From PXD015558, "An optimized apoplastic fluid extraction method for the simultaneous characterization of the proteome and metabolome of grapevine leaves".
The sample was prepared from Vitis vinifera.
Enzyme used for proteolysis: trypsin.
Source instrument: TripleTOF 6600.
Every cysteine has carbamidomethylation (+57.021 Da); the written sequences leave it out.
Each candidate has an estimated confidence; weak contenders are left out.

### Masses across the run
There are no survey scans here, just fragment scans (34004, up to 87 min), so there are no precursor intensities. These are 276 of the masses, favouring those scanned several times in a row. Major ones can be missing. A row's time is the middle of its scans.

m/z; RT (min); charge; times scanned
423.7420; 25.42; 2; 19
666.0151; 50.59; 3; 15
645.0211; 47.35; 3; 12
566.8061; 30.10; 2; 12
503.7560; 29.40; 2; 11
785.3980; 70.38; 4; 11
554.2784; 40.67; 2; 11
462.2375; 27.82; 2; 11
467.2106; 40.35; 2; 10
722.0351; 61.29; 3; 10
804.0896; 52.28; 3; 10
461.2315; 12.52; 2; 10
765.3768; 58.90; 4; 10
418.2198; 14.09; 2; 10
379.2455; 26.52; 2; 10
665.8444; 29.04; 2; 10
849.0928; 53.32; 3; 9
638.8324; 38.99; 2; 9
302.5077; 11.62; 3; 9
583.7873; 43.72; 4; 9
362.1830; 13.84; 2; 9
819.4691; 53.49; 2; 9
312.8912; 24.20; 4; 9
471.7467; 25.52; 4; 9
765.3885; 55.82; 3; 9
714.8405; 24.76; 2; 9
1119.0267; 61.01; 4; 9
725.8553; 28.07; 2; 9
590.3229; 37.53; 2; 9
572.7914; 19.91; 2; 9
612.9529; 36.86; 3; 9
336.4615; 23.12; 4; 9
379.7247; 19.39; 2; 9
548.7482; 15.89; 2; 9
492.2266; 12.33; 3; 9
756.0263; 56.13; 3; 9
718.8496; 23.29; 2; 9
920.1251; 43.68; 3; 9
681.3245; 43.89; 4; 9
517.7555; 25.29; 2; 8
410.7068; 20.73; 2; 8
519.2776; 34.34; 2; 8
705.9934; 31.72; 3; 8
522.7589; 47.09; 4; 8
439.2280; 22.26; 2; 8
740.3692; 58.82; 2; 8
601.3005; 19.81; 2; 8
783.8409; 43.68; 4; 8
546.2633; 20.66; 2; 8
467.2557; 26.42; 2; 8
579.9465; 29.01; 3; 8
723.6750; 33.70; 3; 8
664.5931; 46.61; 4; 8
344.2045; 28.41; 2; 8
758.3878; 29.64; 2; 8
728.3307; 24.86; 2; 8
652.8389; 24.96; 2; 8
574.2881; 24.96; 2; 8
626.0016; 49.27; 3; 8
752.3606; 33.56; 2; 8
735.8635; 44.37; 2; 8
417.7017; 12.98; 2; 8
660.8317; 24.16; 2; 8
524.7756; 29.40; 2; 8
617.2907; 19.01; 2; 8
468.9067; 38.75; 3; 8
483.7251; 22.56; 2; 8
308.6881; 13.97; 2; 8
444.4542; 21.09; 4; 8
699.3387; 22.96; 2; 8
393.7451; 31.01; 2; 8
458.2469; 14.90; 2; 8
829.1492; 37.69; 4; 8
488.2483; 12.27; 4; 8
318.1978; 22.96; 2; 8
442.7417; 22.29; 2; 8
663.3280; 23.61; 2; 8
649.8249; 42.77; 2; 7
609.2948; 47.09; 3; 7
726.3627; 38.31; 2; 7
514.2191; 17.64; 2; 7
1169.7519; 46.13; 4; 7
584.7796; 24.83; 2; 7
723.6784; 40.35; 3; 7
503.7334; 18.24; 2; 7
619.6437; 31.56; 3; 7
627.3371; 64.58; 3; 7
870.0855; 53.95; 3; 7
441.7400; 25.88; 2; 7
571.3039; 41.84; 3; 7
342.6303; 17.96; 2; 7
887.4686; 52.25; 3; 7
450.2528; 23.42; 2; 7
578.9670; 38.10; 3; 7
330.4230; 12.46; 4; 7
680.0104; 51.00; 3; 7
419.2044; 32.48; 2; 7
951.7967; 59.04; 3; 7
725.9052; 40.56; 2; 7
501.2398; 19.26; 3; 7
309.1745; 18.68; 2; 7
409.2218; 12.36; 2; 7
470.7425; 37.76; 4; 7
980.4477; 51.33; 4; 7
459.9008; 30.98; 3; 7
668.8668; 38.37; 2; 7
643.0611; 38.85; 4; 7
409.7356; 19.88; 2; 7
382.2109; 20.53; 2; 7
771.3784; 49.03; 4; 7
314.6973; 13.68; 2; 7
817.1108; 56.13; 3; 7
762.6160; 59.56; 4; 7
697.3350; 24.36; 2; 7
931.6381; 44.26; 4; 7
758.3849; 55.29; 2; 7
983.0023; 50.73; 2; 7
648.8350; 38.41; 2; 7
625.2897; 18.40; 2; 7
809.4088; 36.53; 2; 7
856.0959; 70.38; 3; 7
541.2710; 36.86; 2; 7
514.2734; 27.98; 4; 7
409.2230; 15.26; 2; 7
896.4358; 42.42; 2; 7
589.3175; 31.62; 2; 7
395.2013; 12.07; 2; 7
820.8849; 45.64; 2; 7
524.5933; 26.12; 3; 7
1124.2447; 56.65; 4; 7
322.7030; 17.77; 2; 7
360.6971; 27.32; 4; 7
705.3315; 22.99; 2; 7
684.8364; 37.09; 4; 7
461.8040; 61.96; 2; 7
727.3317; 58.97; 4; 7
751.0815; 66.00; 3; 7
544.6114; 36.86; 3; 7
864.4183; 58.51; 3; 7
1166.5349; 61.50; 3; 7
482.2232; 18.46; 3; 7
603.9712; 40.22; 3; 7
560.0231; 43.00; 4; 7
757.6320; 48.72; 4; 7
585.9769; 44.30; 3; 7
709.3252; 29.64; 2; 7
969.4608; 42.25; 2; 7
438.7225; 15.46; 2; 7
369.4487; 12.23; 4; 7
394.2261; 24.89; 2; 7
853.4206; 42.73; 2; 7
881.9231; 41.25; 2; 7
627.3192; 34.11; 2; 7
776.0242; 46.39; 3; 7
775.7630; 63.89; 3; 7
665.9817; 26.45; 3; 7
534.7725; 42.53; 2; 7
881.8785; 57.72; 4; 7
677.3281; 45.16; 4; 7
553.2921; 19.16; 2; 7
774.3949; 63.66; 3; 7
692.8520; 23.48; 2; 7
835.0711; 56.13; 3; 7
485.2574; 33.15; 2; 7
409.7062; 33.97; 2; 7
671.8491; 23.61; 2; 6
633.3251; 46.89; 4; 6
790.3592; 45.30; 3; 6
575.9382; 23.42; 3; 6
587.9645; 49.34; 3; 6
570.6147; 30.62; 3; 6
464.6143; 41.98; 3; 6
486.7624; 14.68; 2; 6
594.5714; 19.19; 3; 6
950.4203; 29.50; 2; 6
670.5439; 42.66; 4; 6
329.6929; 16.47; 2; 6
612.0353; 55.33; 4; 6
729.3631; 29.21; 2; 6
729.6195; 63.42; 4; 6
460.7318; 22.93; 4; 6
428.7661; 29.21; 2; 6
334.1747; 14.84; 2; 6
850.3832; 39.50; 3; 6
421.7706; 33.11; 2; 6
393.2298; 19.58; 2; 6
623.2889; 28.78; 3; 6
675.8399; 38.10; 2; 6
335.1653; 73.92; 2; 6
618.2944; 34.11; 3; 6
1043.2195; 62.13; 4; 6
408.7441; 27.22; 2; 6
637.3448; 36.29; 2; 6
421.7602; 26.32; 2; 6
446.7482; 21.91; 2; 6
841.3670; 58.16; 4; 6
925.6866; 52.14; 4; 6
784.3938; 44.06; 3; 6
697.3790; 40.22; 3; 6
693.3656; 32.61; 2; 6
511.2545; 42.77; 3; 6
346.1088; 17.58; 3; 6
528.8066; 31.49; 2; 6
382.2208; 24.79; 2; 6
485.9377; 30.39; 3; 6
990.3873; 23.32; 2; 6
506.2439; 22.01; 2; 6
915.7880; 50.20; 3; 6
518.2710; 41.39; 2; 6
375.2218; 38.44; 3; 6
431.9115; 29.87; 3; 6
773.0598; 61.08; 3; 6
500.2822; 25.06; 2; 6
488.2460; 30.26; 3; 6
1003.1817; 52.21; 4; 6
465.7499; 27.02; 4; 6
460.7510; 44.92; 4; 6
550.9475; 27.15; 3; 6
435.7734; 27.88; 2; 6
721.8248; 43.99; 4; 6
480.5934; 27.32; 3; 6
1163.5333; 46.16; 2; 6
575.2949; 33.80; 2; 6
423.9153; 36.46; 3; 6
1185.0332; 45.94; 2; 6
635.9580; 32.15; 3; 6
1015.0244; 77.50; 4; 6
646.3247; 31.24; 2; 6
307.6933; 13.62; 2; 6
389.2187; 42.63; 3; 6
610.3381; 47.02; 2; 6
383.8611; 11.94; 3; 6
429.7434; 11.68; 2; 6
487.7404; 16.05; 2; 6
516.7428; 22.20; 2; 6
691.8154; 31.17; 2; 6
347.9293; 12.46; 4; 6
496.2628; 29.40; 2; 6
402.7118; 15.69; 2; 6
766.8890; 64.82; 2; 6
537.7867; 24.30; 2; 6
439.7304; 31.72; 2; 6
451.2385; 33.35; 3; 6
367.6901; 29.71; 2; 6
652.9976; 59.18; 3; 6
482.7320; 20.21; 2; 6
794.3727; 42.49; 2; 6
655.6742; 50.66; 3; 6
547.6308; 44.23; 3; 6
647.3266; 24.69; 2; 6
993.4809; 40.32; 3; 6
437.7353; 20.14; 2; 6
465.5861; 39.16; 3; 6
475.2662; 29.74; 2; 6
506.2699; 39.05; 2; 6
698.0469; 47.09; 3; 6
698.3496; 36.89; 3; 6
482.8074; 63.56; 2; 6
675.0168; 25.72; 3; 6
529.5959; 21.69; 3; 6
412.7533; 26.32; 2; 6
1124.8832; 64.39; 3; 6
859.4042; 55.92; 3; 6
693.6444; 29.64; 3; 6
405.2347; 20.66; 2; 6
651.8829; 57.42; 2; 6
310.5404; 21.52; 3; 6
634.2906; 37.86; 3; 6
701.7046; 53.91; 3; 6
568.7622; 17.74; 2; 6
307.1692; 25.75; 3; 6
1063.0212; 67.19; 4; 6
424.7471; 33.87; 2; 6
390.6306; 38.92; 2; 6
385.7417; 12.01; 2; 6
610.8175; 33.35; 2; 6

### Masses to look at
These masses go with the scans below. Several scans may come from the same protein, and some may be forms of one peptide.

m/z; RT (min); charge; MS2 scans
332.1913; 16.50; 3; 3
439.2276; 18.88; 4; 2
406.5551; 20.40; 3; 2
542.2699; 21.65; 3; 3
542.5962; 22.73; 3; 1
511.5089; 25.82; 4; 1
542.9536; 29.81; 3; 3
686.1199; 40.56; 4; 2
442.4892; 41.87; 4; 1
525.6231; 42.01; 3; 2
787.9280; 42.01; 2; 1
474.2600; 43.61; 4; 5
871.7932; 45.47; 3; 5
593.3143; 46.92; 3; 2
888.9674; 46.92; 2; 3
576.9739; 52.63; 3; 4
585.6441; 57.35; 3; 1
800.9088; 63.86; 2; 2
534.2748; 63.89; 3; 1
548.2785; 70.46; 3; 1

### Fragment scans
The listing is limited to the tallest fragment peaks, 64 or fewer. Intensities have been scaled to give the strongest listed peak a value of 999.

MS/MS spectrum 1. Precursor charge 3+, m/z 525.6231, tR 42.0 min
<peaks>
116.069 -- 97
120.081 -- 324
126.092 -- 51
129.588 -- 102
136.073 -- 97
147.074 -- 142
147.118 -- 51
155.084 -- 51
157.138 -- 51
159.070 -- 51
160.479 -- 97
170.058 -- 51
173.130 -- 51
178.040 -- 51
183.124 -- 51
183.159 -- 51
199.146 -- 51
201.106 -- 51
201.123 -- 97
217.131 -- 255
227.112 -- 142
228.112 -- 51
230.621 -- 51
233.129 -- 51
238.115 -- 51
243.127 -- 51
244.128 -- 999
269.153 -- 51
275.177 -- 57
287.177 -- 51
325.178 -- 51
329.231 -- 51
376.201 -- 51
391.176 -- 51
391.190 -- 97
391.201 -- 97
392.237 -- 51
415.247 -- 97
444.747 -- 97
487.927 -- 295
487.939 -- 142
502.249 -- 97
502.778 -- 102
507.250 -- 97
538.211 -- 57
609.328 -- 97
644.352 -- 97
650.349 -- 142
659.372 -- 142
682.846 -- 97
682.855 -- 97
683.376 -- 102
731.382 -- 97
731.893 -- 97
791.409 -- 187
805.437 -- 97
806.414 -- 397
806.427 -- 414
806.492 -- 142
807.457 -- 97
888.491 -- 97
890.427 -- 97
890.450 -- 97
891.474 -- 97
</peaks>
Ion assignments:
  287.177 y5^2
  890.427 y8
  502.249 y9^2
  609.328 y11^2
  682.855 y12^2
  731.382 y13^2
  487.927 y13^3
  120.081 immonium F
  731.893 y13^2 13C
Ranked matches:
#1 LPFTLLSDDGNKVR (confidence 0.90)
Protein: Peroxiredoxin Q, chloroplastic (PRXQ, A0A438J8U7)

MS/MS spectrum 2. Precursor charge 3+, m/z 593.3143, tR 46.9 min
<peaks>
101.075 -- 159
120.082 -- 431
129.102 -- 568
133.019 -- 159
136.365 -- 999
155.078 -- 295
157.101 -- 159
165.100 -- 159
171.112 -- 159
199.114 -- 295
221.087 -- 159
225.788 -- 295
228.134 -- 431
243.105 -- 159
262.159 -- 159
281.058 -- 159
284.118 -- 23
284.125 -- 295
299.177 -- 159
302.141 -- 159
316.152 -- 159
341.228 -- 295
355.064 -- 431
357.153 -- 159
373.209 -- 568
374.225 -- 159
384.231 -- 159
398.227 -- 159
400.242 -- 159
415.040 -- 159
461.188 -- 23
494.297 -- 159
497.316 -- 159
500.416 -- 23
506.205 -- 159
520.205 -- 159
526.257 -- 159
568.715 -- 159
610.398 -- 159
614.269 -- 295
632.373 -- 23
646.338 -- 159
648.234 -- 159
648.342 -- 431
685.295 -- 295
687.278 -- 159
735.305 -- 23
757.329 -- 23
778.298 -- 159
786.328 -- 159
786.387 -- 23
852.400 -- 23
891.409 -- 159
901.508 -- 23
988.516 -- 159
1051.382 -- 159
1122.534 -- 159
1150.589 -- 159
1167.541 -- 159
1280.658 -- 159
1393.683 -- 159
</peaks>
Ion assignments:
  373.209 y3
  648.342 y5
  1167.541 y9
  1280.658 y10
  1393.683 y11
  157.101 b2
  384.231 b4
  497.316 b5
  610.398 b6
  316.152 y5-17^2
  129.102 a2
  357.153 NNQ internal
  120.082 immonium F
Ranked matches:
#1 GVVQLIYNNQFQPEK with an M+1 precursor (confidence 0.75)
#2 another sequence or form (confidence 0.25)
Protein: Peroxiredoxin Q, chloroplastic (PRXQ, A0A438J8U7), if the peptide is right

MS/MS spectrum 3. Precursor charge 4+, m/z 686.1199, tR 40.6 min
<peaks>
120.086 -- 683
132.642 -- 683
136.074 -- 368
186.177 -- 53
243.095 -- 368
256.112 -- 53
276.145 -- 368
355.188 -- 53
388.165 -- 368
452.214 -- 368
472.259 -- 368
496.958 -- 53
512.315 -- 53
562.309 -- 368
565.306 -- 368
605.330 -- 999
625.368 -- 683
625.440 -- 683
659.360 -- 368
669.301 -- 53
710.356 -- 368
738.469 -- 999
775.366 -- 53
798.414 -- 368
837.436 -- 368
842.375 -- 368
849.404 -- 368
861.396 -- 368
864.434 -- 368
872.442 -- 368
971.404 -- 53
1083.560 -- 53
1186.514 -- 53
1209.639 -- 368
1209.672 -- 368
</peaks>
Ion assignments:
  605.330 y5
  1209.639 y10
  512.315 b5
  738.469 b7
  565.306 b10^2
  472.259 y4-18
  837.436 y7-18
  798.414 y13-17^2
  136.074 immonium Y
Ranked matches:
#1 KGVVQLIYNNQFQPEKHIDETLK (confidence 0.55)
#2 another sequence or form (confidence 0.45)
Protein: Peroxiredoxin Q, chloroplastic (PRXQ, A0A438J8U7), if the peptide is right

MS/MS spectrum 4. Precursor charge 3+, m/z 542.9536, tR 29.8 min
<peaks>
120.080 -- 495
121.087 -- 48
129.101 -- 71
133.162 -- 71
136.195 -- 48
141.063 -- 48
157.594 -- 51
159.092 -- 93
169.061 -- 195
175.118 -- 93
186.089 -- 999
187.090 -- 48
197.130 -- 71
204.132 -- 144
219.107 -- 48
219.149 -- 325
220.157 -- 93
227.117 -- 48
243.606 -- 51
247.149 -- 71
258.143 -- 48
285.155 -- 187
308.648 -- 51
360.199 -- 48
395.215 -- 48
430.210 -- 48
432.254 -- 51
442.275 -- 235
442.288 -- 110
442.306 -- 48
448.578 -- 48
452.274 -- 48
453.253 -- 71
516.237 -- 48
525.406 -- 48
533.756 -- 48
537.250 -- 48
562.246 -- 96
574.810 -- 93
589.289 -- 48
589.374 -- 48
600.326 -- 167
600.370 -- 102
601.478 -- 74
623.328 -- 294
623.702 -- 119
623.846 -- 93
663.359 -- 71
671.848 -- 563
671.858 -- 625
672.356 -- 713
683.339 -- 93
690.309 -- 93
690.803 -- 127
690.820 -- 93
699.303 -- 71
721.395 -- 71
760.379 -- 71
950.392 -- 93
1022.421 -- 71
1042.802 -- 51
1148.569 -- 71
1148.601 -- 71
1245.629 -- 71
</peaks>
Ion assignments:
  204.132 y2
  562.246 y5
  1148.601 y10
  574.810 y10^2
  1245.629 y11
  623.328 y11^2
  671.858 y12^2
  721.395 y13^2
  186.089 b2
  285.155 b3
  129.101 y1-18
  430.210 y4-17
  672.356 y6-18
  663.359 y12-17^2
  169.061 b2-17
  197.130 VP internal
  120.080 immonium F
  187.090 b2 13C
Ranked matches:
#1 GQVPPPFTLKDQDGK (confidence 0.80)
#2 another sequence or form (confidence 0.20)
Protein: Peroxiredoxin Q, chloroplastic (PRXQ, A0A438J8U7), if the peptide is right

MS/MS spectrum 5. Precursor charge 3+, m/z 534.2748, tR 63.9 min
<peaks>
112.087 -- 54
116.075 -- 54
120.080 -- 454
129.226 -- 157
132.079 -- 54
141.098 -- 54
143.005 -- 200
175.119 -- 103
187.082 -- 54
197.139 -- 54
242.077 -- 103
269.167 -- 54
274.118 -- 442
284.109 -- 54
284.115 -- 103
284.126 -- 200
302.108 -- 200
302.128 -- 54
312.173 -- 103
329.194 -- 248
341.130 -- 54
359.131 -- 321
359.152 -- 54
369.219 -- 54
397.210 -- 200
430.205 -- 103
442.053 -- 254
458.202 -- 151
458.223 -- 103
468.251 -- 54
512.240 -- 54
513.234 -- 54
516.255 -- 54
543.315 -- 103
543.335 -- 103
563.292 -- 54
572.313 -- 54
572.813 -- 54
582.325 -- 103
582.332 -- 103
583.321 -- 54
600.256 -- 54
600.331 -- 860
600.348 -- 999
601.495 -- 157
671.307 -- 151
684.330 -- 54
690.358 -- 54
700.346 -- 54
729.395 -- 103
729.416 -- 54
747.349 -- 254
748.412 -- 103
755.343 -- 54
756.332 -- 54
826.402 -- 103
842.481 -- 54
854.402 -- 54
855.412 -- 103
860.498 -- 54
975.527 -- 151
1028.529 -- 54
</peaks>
Ion assignments:
  175.119 y1
  329.194 y3
  543.335 y5
  600.348 y6
  860.498 y8
  975.527 y9
  572.313 y11^2
  302.108 b2
  359.131 b3
  458.202 b4
  854.402 b8
  312.173 y3-17
  582.332 y6-18
  583.321 y6-17
  729.395 y7-18
  842.481 y8-18
  284.109 b2-18
  341.130 b3-18
  274.118 a2
  430.205 a4
  826.402 a8
  284.126 PAD internal
  369.219 GTLP internal
  397.210 PADL internal
  112.087 immonium R-17
  120.080 immonium F
  572.813 y11^2 13C
Ranked matches:
#1 DWGVPADLFGTLPGR (confidence 0.99)
Protein: Peroxiredoxin Q, chloroplastic (PRXQ, A0A438J8U7)

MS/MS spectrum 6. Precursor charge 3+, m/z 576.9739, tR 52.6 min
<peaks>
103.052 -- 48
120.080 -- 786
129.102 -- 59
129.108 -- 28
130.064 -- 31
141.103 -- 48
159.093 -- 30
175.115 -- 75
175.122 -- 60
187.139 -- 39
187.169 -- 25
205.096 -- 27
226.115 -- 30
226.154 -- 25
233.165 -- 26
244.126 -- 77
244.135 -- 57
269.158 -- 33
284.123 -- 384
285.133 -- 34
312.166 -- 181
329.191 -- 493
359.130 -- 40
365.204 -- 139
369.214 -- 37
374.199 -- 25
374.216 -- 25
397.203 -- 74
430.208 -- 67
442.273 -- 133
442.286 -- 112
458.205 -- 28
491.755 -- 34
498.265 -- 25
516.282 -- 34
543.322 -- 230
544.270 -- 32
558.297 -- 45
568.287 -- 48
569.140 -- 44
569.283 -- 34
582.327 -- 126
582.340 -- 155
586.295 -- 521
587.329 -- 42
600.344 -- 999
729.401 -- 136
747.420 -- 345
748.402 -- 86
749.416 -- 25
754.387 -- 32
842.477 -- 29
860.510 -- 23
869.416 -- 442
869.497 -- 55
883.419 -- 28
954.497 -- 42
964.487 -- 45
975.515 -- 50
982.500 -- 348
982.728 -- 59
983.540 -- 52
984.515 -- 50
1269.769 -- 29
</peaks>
Compared with scan 5, this peptide measures about 128.10 Da heavier. Shared peaks include scan 5's y1, y3, y5, y6, y8 and y9. Shifted by that mass: scan 5's b2 to 430.208 (b3 here), b4 to 586.295 (b5 here), b8 to 982.500 (b9 here).
Ion assignments:
  175.122 y1
  329.191 y3
  442.273 y4
  543.322 y5
  600.344 y6
  747.420 y7
  374.216 y7^2
  860.510 y8
  975.515 y9
  244.126 b2
  430.208 b3
  586.295 b5
  754.387 b7
  869.416 b8
  982.500 b9
  491.755 b9^2
  749.416 b14^2
  312.166 y3-17
  582.340 y6-18
  729.401 y7-18
  365.204 y7-18^2
  842.477 y8-18
  226.115 b2-18
  568.287 b5-18
  569.283 b5-17
  285.133 b5-17^2
  964.487 b9-18
  558.297 a5
  954.497 a9
  205.096 FG internal
  284.123 PAD internal
  359.130 DWG internal
  369.214 GTLP internal
  397.203 PADL internal
  458.205 DWGV internal
  544.270 PADLF internal
  120.080 immonium F
  159.093 immonium W
Ranked matches:
#1 KDWGVPADLFGTLPGR (confidence 0.99)
Protein: Peroxiredoxin Q, chloroplastic (PRXQ, A0A438J8U7)

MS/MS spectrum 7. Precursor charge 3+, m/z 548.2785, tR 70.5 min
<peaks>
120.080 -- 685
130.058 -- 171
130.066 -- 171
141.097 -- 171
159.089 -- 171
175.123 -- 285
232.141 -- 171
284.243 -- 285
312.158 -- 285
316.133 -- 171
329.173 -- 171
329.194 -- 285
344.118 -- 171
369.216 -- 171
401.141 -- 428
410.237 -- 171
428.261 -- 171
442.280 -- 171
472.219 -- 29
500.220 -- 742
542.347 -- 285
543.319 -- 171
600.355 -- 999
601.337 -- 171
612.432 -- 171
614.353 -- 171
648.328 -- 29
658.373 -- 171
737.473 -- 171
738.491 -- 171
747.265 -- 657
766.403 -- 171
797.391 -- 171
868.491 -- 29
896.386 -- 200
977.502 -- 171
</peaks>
Relative to scan 5, the neutral mass is about 42.01 Da heavier. Shared peaks include scan 5's y1, y3 and y6. Shifted by that mass: scan 5's b2 to 344.118, b3 to 401.141, b4 to 500.220.
Ion assignments:
  175.123 y1
  232.141 y2
  329.194 y3
  442.280 y4
  543.319 y5
  600.355 y6
  344.118 b2
  401.141 b3
  500.220 b4
  896.386 b8
  312.158 y3-17
  316.133 a2
  472.219 a4
  369.216 GTLP internal
  120.080 immonium F
Ranked matches:
#1 (ac)-DWGVPADLFGTLPGR (confidence 0.90)
Protein: Peroxiredoxin Q, chloroplastic (PRXQ, A0A438J8U7)

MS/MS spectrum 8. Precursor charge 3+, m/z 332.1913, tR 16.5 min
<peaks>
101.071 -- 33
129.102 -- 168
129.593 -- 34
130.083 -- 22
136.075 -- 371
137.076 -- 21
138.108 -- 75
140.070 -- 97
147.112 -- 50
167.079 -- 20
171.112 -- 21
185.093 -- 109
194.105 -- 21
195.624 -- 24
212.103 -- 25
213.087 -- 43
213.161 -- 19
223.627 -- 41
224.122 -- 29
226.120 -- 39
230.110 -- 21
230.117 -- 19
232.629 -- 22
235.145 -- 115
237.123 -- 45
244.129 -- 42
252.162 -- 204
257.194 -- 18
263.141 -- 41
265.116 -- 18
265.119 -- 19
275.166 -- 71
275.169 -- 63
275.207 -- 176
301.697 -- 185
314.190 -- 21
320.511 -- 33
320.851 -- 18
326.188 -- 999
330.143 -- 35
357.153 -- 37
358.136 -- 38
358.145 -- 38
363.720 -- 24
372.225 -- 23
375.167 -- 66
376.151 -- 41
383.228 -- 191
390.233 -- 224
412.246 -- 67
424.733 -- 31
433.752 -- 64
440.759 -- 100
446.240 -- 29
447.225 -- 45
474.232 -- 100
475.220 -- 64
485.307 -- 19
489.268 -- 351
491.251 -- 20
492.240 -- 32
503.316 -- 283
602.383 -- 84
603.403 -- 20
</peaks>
Ion assignments:
  147.112 y1
  275.207 y2
  138.108 y2^2
  390.233 y3
  195.624 y3^2
  503.316 y4
  252.162 y4^2
  602.383 y5
  301.697 y5^2
  383.228 y6^2
  433.752 y7^2
  230.117 b2
  492.240 b4
  424.733 b7^2
  129.102 y1-18
  130.083 y1-17
  257.194 y2-18
  129.593 y2-17^2
  372.225 y3-18
  485.307 y4-18
  212.103 b2-18
  213.087 b2-17
  375.167 b3-18
  376.151 b3-17
  474.232 b4-18
  475.220 b4-17
  101.071 a1
  326.188 precursor-18^3
  213.161 VL internal
  235.145 YV-28 internal
  237.123 TY-28 internal
  244.129 DK internal
  263.141 YV internal
  265.119 TY internal
  491.251 YVLD internal
  136.075 immonium Y
  137.076 immonium Y 13C
Ranked matches:
#1 QTYVLDKK (confidence 0.99)
Protein: Peroxiredoxin Q, chloroplastic (PRXQ, A0A438J8U7)

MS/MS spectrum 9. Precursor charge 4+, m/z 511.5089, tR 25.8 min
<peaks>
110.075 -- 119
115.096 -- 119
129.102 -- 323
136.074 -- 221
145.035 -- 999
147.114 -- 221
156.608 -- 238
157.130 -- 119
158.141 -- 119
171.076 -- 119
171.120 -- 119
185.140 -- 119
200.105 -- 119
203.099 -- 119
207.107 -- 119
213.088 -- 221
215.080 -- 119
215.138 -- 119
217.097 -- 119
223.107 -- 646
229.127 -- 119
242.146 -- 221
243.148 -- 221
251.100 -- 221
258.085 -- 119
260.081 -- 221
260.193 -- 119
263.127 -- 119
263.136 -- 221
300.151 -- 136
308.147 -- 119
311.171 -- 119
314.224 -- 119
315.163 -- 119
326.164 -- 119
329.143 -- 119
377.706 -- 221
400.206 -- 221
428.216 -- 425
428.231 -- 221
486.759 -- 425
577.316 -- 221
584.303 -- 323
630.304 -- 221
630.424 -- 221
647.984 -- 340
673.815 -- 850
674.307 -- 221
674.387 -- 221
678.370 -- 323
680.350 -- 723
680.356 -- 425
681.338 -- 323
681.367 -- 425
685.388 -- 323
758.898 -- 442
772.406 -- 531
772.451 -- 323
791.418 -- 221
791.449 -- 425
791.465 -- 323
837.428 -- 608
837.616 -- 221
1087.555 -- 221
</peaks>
Ion assignments:
  147.114 y1
  486.759 y9^2
  1087.555 y10
  630.304 y12^2
  673.815 y13^2
  758.898 y15^2
  200.105 b3
  329.143 b4
  428.216 b5
  584.303 b7
  129.102 y1-18
  680.356 b8-17
  300.151 AQ(deam)V internal
  315.163 GISG internal
  674.307 y13^2 13C
Ranked matches:
#1 AGAQ(deam)VVGISGDDPSSHKAFAK (confidence 0.95)
Protein: Peroxiredoxin Q, chloroplastic (PRXQ, A0A438J8U7)

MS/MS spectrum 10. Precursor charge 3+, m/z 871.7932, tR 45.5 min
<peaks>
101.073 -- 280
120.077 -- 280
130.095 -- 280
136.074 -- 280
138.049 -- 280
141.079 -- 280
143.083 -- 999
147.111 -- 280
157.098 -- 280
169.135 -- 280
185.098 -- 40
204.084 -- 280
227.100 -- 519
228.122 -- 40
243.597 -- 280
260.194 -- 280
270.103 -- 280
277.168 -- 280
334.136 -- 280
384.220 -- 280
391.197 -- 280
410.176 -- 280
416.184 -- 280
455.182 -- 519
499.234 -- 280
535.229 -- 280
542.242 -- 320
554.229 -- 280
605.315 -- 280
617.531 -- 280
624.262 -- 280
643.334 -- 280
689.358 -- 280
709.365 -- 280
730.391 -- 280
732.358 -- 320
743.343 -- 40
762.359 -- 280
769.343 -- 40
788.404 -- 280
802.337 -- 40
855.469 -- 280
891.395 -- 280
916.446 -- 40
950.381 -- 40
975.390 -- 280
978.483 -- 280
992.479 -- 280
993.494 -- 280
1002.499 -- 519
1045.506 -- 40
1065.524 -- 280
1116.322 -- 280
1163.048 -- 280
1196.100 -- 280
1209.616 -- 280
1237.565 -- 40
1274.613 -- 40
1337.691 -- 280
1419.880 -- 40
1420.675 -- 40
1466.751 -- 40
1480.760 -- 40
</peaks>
Ion assignments:
  147.111 y1
  260.194 y2
  605.315 y5
  855.469 y7
  1209.616 y10
  1337.691 y11
  1002.499 y16^2
  157.098 b2
  384.220 b4
  1466.751 y12-18
  993.494 y16-18^2
  391.197 IYN internal
  101.073 immonium Q
  120.077 immonium F
  136.074 immonium Y
Ranked matches:
#1 GVVQLIYNNQFQPEKHIDETLK (confidence 0.90)
Protein: Peroxiredoxin Q, chloroplastic (PRXQ, A0A438J8U7)

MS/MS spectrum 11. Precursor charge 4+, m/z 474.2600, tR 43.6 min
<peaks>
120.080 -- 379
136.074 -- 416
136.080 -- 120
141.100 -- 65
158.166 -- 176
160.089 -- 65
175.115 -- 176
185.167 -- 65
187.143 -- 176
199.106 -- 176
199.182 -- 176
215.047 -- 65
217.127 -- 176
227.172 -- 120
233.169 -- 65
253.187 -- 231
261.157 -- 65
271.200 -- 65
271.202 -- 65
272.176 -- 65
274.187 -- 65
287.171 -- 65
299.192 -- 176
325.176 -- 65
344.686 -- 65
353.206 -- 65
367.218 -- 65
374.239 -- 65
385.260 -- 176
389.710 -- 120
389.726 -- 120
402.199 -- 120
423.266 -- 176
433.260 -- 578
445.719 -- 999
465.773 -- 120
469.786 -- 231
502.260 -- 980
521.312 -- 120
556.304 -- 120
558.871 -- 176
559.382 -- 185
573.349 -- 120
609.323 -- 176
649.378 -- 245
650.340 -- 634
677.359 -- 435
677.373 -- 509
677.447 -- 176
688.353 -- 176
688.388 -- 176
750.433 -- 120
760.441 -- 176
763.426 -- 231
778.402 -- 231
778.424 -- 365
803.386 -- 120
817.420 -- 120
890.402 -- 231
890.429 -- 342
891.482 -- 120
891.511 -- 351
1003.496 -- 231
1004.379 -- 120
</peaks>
Against scan 1, the neutral mass is about 319.16 Da heavier. Shared peaks include that scan's y5^2, y8, y9^2 and y11^2.
Ion assignments:
  175.115 y1
  274.187 y2
  573.349 y5
  287.171 y5^2
  688.388 y6
  344.686 y6^2
  803.386 y7
  402.199 y7^2
  890.429 y8
  445.719 y8^2
  1003.496 y9
  502.260 y9^2
  609.323 y11^2
  433.260 b3
  217.127 b3^2
  677.373 b5
  778.424 b6
  389.710 b6^2
  891.511 b7
  385.260 y3-17
  556.304 y5-17
  760.441 b6-18
  649.378 a5
  750.433 a6
  199.182 LL-28 internal
  227.172 LL internal
  120.080 immonium F
  136.074 immonium Y
Ranked matches:
#1 YRLPFTLLSDDGNKVR (confidence 0.99)
Protein: Peroxiredoxin Q, chloroplastic (PRXQ, A0A438J8U7)

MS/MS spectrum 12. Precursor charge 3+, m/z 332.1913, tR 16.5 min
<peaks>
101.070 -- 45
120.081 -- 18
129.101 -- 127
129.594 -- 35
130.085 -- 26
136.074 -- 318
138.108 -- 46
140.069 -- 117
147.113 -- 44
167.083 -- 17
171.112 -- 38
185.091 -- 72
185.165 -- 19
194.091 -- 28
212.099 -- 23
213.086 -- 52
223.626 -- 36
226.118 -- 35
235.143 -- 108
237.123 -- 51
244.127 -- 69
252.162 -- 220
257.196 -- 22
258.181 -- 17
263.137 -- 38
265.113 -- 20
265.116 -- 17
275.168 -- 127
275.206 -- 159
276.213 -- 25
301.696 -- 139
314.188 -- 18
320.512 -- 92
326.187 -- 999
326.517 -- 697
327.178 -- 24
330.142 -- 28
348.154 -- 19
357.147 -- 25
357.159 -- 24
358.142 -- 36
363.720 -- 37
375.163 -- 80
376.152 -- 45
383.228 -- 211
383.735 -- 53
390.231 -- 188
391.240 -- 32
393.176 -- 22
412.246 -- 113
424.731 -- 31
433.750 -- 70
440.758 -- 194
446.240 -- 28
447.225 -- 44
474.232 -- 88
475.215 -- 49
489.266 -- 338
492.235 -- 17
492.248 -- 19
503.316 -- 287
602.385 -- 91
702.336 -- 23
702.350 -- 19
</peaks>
Same precursor as scan 8 and at about the same time. Recurring here: that scan's y2^2, y3, y4, y4^2, y5, y5^2, y6^2 and y7^2.
Ion assignments:
  147.113 y1
  275.206 y2
  138.108 y2^2
  390.231 y3
  503.316 y4
  252.162 y4^2
  602.385 y5
  301.696 y5^2
  383.228 y6^2
  433.750 y7^2
  393.176 b3
  492.248 b4
  424.731 b7^2
  129.101 y1-18
  130.085 y1-17
  257.196 y2-18
  258.181 y2-17
  129.594 y2-17^2
  212.099 b2-18
  213.086 b2-17
  375.163 b3-18
  376.152 b3-17
  474.232 b4-18
  475.215 b4-17
  702.350 b6-18
  101.070 a1
  326.187 precursor-18^3
  326.517 precursor-17^3
  235.143 YV-28 internal
  237.123 TY-28 internal
  244.127 DK internal
  263.137 YV internal
  265.116 TY internal
  136.074 immonium Y
  276.213 y2 13C
  383.735 y6^2 13C
  391.240 y3 13C
Ranked matches:
#1 QTYVLDKK (confidence 0.99)
Protein: Peroxiredoxin Q, chloroplastic (PRXQ, A0A438J8U7)

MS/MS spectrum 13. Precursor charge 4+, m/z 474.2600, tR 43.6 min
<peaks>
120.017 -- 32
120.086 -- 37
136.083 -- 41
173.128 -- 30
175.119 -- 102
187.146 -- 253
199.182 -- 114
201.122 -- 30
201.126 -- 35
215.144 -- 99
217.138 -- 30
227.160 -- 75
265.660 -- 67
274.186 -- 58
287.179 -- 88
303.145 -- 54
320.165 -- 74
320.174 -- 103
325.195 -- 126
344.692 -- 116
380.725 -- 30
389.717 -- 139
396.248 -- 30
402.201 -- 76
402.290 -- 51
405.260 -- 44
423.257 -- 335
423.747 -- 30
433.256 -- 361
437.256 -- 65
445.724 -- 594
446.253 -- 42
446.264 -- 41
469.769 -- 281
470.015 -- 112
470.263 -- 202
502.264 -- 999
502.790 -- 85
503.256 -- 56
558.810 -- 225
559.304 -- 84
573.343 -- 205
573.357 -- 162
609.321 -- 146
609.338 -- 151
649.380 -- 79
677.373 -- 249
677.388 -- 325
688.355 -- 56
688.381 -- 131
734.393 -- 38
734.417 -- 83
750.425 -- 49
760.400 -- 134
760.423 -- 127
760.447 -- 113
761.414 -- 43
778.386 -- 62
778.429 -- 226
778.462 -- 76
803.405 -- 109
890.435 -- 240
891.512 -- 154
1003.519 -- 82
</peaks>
Same precursor as scan 11 and at about the same time. Recurring here: that scan's y6^2, y7, y7^2, y8, y8^2, y9, y9^2 and y11^2.
Ion assignments:
  175.119 y1
  274.186 y2
  402.290 y3
  573.343 y5
  287.179 y5^2
  688.381 y6
  344.692 y6^2
  803.405 y7
  402.201 y7^2
  890.435 y8
  445.724 y8^2
  1003.519 y9
  502.264 y9^2
  558.810 y10^2
  609.321 y11^2
  320.174 b2
  433.256 b3
  217.138 b3^2
  265.660 b4^2
  677.373 b5
  778.429 b6
  389.717 b6^2
  891.512 b7
  446.253 b7^2
  502.790 b8^2
  303.145 b2-17
  760.423 b6-18
  761.414 b6-17
  380.725 b6-18^2
  437.256 b7-18^2
  405.260 a3
  649.380 a5
  750.425 a6
  469.769 precursor-18^4
  470.015 precursor-17^4
  173.128 LS-28 internal
  187.146 TL-28 internal
  201.126 LS internal
  215.144 TL internal
  470.263 precursor-17^4 13C
  559.304 y10^2 13C
Ranked matches:
#1 YRLPFTLLSDDGNKVR (confidence 0.99)
Protein: Peroxiredoxin Q, chloroplastic (PRXQ, A0A438J8U7)

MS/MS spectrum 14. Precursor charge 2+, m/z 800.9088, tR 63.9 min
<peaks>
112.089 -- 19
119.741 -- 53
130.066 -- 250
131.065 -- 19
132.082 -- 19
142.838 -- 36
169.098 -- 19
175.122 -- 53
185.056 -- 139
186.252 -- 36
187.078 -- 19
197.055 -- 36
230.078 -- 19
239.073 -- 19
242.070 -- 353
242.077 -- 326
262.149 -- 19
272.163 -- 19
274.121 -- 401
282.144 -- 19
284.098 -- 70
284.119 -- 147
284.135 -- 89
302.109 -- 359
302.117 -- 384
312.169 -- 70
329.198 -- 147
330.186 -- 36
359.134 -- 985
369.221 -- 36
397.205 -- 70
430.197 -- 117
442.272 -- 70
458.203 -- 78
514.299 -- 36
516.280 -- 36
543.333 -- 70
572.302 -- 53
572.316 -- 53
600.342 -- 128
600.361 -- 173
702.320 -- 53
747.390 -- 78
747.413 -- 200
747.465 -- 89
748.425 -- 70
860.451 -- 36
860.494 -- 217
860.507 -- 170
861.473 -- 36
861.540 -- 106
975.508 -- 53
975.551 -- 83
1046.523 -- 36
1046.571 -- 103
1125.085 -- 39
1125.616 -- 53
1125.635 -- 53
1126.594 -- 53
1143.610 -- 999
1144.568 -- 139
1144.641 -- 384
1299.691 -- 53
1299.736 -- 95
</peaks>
Same neutral mass as scan 5, in a different charge state and at about the same time. The peaks in common include scan 5's b4, y1, y3, y5, y6, y8, y9 and y11^2.
Ion assignments:
  175.122 y1
  329.198 y3
  442.272 y4
  543.333 y5
  600.342 y6
  747.413 y7
  860.494 y8
  975.508 y9
  1046.571 y10
  1143.610 y11
  572.316 y11^2
  1299.691 y13
  302.117 b2
  359.134 b3
  458.203 b4
  312.169 y3-17
  1125.616 y11-18
  1126.594 y11-17
  284.098 b2-18
  274.121 a2
  169.098 PA internal
  272.163 GTL internal
  284.119 PAD internal
  397.205 PADL internal
  112.089 immonium R-17
  748.425 y7 13C
Ranked matches:
#1 DWGVPADLFGTLPGR (confidence 0.99)
Protein: Peroxiredoxin Q, chloroplastic (PRXQ, A0A438J8U7)

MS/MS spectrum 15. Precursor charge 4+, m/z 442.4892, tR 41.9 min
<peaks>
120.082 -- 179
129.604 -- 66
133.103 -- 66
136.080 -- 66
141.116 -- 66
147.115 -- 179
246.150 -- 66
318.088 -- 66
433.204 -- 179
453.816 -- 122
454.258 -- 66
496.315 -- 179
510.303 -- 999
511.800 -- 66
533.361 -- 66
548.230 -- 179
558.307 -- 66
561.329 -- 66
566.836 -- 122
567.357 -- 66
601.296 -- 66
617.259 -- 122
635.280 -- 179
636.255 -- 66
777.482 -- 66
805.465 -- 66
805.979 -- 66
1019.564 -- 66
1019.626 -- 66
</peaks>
Ion assignments:
  147.115 y1
  433.204 y4
  548.230 y5
  635.280 y6
  561.329 b4
  805.465 b6
  1019.626 b8
  510.303 b8^2
  566.836 b9^2
  617.259 y6-18
  533.361 a4
  777.482 a6
  318.088 SDD internal
  120.082 immonium F
Ranked matches:
#1 KYRLPFTLLSDDGNK (confidence 0.99)
Protein: Peroxiredoxin Q, chloroplastic (PRXQ, A0A438J8U7)

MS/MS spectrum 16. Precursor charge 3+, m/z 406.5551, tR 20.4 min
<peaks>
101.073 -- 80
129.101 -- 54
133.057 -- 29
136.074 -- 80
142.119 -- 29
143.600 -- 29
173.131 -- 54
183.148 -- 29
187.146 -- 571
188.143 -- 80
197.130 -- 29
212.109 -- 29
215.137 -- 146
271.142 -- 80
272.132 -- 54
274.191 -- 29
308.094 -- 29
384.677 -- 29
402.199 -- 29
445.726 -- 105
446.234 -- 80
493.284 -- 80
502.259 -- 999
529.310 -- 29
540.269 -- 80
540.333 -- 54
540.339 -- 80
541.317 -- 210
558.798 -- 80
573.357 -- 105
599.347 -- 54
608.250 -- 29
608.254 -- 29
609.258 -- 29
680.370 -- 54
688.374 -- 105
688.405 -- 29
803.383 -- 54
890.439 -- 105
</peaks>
Relative to scan 11, the neutral mass is about 676.37 Da lighter. Recurring here: scan 11's y2, y5, y6, y7, y7^2, y8, y8^2 and y9^2. Shifted by that mass: that scan's b7 to 215.137 (b2 here).
Ion assignments:
  274.191 y2
  573.357 y5
  688.374 y6
  803.383 y7
  402.199 y7^2
  890.439 y8
  445.726 y8^2
  502.259 y9^2
  558.798 y10^2
  215.137 b2
  197.130 b2-18
  187.146 a2
  446.234 y8^2 13C
Ranked matches:
#1 TLLSDDGNKVR (confidence 0.99)
Protein: Peroxiredoxin Q, chloroplastic (PRXQ, A0A438J8U7)

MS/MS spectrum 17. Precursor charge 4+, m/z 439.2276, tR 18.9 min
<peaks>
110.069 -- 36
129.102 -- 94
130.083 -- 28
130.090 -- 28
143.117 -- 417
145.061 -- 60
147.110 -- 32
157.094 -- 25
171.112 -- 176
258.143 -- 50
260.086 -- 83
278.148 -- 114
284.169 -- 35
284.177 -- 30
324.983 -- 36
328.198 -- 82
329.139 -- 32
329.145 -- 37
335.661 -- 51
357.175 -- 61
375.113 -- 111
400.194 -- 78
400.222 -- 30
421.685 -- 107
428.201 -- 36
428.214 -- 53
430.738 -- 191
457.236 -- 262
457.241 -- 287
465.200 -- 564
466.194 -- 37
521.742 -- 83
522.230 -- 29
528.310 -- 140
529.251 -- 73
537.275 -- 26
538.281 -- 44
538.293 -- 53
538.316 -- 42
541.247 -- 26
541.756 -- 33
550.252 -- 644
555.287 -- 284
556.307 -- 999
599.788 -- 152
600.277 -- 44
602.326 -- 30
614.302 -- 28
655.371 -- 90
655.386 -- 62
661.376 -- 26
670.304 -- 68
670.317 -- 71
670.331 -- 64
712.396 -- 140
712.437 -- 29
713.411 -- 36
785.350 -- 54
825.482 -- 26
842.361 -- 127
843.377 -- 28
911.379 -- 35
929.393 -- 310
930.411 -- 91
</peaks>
Ion assignments:
  147.110 y1
  284.169 y2
  555.287 y5
  278.148 y5^2
  670.317 y6
  335.661 y6^2
  842.361 y8
  421.685 y8^2
  929.393 y9
  465.200 y9^2
  521.742 y10^2
  550.252 y11^2
  599.788 y12^2
  400.194 y12^3
  328.198 b4
  457.241 b5
  556.307 b6
  655.371 b7
  712.396 b8
  825.482 b9
  129.102 y1-18
  130.083 y1-17
  537.275 y5-18
  911.379 y9-18
  541.247 y11-18^2
  538.293 b6-18
  528.310 a6
  143.117 GI-28 internal
  145.061 SG internal
  157.094 VG internal
  171.112 GI internal
  258.143 GIS internal
  260.086 SGD internal
  329.145 AGAQ(deam) internal
  357.175 GAQ(deam)V internal
  375.113 SGDD internal
  110.069 immonium H
  541.756 y11-18^2 13C
  713.411 b8 13C
  843.377 y8 13C
  930.411 y9 13C
Ranked matches:
#1 KAGAQ(deam)VVGISGDDPSSHK (confidence 0.85)
#2 another sequence or form (confidence 0.15)
Protein: Peroxiredoxin Q, chloroplastic (PRXQ, A0A438J8U7)

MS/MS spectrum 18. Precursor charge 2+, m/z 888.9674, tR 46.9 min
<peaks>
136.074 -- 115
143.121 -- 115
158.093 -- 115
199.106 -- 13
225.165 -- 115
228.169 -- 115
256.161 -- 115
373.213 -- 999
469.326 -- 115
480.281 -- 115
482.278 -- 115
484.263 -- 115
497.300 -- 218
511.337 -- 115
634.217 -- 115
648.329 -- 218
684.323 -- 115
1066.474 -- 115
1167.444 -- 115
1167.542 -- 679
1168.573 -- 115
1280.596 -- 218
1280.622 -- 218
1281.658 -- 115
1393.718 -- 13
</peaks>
Ion assignments:
  373.213 y3
  648.329 y5
  1167.542 y9
  1280.622 y10
  1393.718 y11
  256.161 b3
  497.300 b5
  480.281 b5-17
  228.169 a3
  136.074 immonium Y
Ranked matches:
#1 GVVQLIYNNQFQPEK (confidence 0.90)
Protein: Peroxiredoxin Q, chloroplastic (PRXQ, A0A438J8U7)

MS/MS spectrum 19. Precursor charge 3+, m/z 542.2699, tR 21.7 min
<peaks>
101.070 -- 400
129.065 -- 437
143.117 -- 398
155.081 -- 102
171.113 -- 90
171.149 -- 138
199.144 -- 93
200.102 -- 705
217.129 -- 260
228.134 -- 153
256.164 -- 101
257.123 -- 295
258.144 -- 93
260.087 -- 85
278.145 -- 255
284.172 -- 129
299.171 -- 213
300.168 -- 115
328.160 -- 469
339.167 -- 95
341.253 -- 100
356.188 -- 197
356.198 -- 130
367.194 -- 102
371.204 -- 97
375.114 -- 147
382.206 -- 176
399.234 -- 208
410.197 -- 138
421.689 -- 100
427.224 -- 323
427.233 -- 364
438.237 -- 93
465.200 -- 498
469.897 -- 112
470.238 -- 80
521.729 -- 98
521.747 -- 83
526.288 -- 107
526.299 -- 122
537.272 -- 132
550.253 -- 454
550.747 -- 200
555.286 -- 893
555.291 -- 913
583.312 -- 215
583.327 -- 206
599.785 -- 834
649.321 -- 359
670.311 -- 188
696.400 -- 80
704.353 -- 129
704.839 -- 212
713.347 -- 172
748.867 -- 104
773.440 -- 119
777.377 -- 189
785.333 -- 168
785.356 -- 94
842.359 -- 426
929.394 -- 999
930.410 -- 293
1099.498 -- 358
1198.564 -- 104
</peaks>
Against scan 17, the neutral mass is about 129.09 Da lighter. The peaks in common include scan 17's y6, y8, y8^2, y9, y9^2, y10^2, y11^2 and y12^2. Shifted by that mass: scan 17's b9 to 696.400 (b8 here).
Ion assignments:
  284.172 y2
  371.204 y3
  555.286 y5
  278.145 y5^2
  670.311 y6
  785.333 y7
  842.359 y8
  421.689 y8^2
  929.394 y9
  465.200 y9^2
  521.747 y10^2
  1099.498 y11
  550.253 y11^2
  1198.564 y12
  599.785 y12^2
  649.321 y13^2
  713.347 y14^2
  748.867 y15^2
  777.377 y16^2
  129.065 b2
  200.102 b3
  328.160 b4
  427.233 b5
  526.299 b6
  696.400 b8
  537.272 y5-18
  704.839 y14-17^2
  410.197 b5-17
  101.070 a2
  300.168 a4
  399.234 a5
  143.117 GI-28 internal
  171.113 GI internal
  171.149 VV-28 internal
  199.144 VV internal
  228.134 QV internal
  256.164 VVG internal
  257.123 GAQ internal
  258.144 GIS internal
  260.087 SGD internal
  299.171 AQV internal
  356.188 GAQV internal
  375.114 SGDD internal
  550.747 y11^2 13C
  930.410 y9 13C
Ranked matches:
#1 AGAQVVGISGDDPSSHK (confidence 0.99)
Protein: Peroxiredoxin Q, chloroplastic (PRXQ, A0A438J8U7)

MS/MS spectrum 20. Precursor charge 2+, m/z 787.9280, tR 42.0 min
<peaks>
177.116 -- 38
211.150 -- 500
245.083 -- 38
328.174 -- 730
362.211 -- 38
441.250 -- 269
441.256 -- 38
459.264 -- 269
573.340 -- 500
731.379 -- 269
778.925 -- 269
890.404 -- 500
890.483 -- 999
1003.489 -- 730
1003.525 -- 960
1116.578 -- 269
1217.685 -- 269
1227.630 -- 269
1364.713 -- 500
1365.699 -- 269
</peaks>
Relative to scan 13, this peptide measures about 319.17 Da lighter. Recurring here: scan 13's y5 and y9. Moved by the same mass: that scan's b6 to 459.264 (b4 here).
Ion assignments:
  573.340 y5
  890.404 y8
  1003.525 y9
  1116.578 y10
  1217.685 y11
  1364.713 y12
  731.379 y13^2
  211.150 b2
  459.264 b4
  441.250 b4-18
  778.925 precursor-18^2
  362.211 FTL internal
  1365.699 y12 13C
Ranked matches:
#1 LPFTLLSDDGNKVR (confidence 0.99)
Protein: Peroxiredoxin Q, chloroplastic (PRXQ, A0A438J8U7)

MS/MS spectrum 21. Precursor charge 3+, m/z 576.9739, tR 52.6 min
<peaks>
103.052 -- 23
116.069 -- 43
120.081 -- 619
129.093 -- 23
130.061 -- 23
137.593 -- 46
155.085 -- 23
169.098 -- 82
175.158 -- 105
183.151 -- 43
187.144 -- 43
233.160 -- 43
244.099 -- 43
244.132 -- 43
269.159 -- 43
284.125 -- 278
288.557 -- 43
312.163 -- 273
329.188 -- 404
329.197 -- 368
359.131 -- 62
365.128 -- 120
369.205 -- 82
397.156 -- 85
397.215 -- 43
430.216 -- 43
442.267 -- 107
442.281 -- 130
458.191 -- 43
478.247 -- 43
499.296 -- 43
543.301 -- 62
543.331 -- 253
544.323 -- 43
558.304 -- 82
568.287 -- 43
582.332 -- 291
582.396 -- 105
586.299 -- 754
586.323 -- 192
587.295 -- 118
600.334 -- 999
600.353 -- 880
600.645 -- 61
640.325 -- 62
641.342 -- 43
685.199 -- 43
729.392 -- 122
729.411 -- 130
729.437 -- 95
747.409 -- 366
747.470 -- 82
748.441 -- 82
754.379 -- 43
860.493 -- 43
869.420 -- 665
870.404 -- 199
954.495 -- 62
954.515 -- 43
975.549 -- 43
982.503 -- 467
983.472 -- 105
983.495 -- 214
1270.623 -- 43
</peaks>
Same precursor as scan 6 and at about the same time. Recurring here: that scan's b8, b9, y3, y4, y5, y6, y7 and y8.
Ion assignments:
  329.197 y3
  442.281 y4
  543.331 y5
  600.353 y6
  747.409 y7
  860.493 y8
  975.549 y9
  244.132 b2
  430.216 b3
  586.299 b5
  754.379 b7
  869.420 b8
  982.503 b9
  312.163 y3-17
  582.332 y6-18
  729.411 y7-18
  641.342 y13-18^2
  568.287 b5-18
  1270.623 b12-17
  558.304 a5
  954.515 a9
  155.085 PG internal
  169.098 PA internal
  284.125 PAD internal
  397.215 PADL internal
  120.081 immonium F
  587.295 b5 13C
  983.495 b9 13C
Ranked matches:
#1 KDWGVPADLFGTLPGR (confidence 0.99)
Protein: Peroxiredoxin Q, chloroplastic (PRXQ, A0A438J8U7)

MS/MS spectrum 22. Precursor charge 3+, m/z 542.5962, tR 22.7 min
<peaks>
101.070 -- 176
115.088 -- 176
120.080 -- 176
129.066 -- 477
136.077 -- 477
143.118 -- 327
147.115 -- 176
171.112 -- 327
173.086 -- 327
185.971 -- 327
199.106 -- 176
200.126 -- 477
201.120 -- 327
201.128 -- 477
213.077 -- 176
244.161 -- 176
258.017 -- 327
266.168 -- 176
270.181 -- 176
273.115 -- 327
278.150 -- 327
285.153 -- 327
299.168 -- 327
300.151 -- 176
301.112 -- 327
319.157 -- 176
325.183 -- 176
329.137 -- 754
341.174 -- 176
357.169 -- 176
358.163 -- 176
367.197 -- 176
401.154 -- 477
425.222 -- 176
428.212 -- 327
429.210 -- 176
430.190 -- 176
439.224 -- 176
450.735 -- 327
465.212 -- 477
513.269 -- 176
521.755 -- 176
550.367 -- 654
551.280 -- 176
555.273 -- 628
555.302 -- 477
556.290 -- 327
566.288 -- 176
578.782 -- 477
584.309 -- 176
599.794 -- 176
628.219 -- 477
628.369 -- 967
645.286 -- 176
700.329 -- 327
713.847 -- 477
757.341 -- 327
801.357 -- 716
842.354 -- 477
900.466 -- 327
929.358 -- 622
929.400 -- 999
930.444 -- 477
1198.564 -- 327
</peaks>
Relative to scan 19, the neutral mass is about 0.98 Da heavier. Shared peaks include that scan's b2, y5^2, y8, y9, y9^2, y10^2, y12 and y12^2. Moved by the same mass, divided by the ion's charge: scan 19's b4 to 329.137, b5 to 428.212, y14^2 to 713.847.
Ion assignments:
  147.115 y1
  555.302 y5
  278.150 y5^2
  842.354 y8
  929.400 y9
  465.212 y9^2
  521.755 y10^2
  1198.564 y12
  599.794 y12^2
  713.847 y14^2
  129.066 b2
  329.137 b4
  428.212 b5
  584.309 b7
  566.288 b7-18
  101.070 a2
  270.181 VGI internal
  429.210 b5 13C
Ranked matches:
#1 AGAQ(deam)VVGISGDDPSSHK (confidence 0.98)
Protein: Peroxiredoxin Q, chloroplastic (PRXQ, A0A438J8U7)

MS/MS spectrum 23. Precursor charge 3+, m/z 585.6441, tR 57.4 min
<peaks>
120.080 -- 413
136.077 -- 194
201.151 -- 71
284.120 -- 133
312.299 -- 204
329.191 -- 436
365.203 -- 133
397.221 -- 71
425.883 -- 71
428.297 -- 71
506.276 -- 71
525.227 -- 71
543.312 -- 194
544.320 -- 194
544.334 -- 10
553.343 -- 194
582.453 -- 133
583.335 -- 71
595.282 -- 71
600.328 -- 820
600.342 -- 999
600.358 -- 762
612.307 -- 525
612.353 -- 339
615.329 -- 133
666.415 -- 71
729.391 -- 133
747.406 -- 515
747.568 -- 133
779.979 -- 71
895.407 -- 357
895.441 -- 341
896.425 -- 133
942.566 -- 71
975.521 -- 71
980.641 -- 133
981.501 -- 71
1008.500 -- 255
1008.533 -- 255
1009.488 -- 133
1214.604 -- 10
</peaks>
Ion assignments: nothing assigned
Ranked matches: unidentified

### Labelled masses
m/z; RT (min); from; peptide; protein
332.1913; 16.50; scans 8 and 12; QTYVLDKK; PRXQ
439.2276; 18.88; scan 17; KAGAQ(deam)VVGISGDDPSSHK; PRXQ
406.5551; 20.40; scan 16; TLLSDDGNKVR; PRXQ
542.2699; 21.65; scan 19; AGAQVVGISGDDPSSHK; PRXQ
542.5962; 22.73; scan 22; AGAQ(deam)VVGISGDDPSSHK; PRXQ
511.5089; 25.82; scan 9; AGAQ(deam)VVGISGDDPSSHKAFAK; PRXQ
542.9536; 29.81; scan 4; GQVPPPFTLKDQDGK (uncertain); PRXQ, if the peptide is right
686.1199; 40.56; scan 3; KGVVQLIYNNQFQPEKHIDETLK (uncertain); PRXQ, if the peptide is right
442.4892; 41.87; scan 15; KYRLPFTLLSDDGNK; PRXQ
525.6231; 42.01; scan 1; LPFTLLSDDGNKVR; PRXQ
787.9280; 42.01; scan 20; LPFTLLSDDGNKVR; PRXQ
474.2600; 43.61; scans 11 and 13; YRLPFTLLSDDGNKVR; PRXQ
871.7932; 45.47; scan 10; GVVQLIYNNQFQPEKHIDETLK; PRXQ
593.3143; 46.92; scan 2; GVVQLIYNNQFQPEK with an M+1 precursor (uncertain); PRXQ, if the peptide is right
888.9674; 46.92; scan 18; GVVQLIYNNQFQPEK; PRXQ
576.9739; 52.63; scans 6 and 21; KDWGVPADLFGTLPGR; PRXQ
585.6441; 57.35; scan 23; unknown; -
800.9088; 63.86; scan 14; DWGVPADLFGTLPGR; PRXQ
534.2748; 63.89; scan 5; DWGVPADLFGTLPGR; PRXQ
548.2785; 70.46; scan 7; (ac)-DWGVPADLFGTLPGR; PRXQ

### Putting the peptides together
- Scans 1, 5, 6, 7, 8, 9, 10, 11, 12, 13, 14, 15, 16, 17, 18, 19, 20, 21 and 22: 12 peptides of Peroxiredoxin Q, chloroplastic (PRXQ, A0A438J8U7). These scans cover residues 197-281 of its 286 residues. Scans 2, 3 and 4 may belong here too.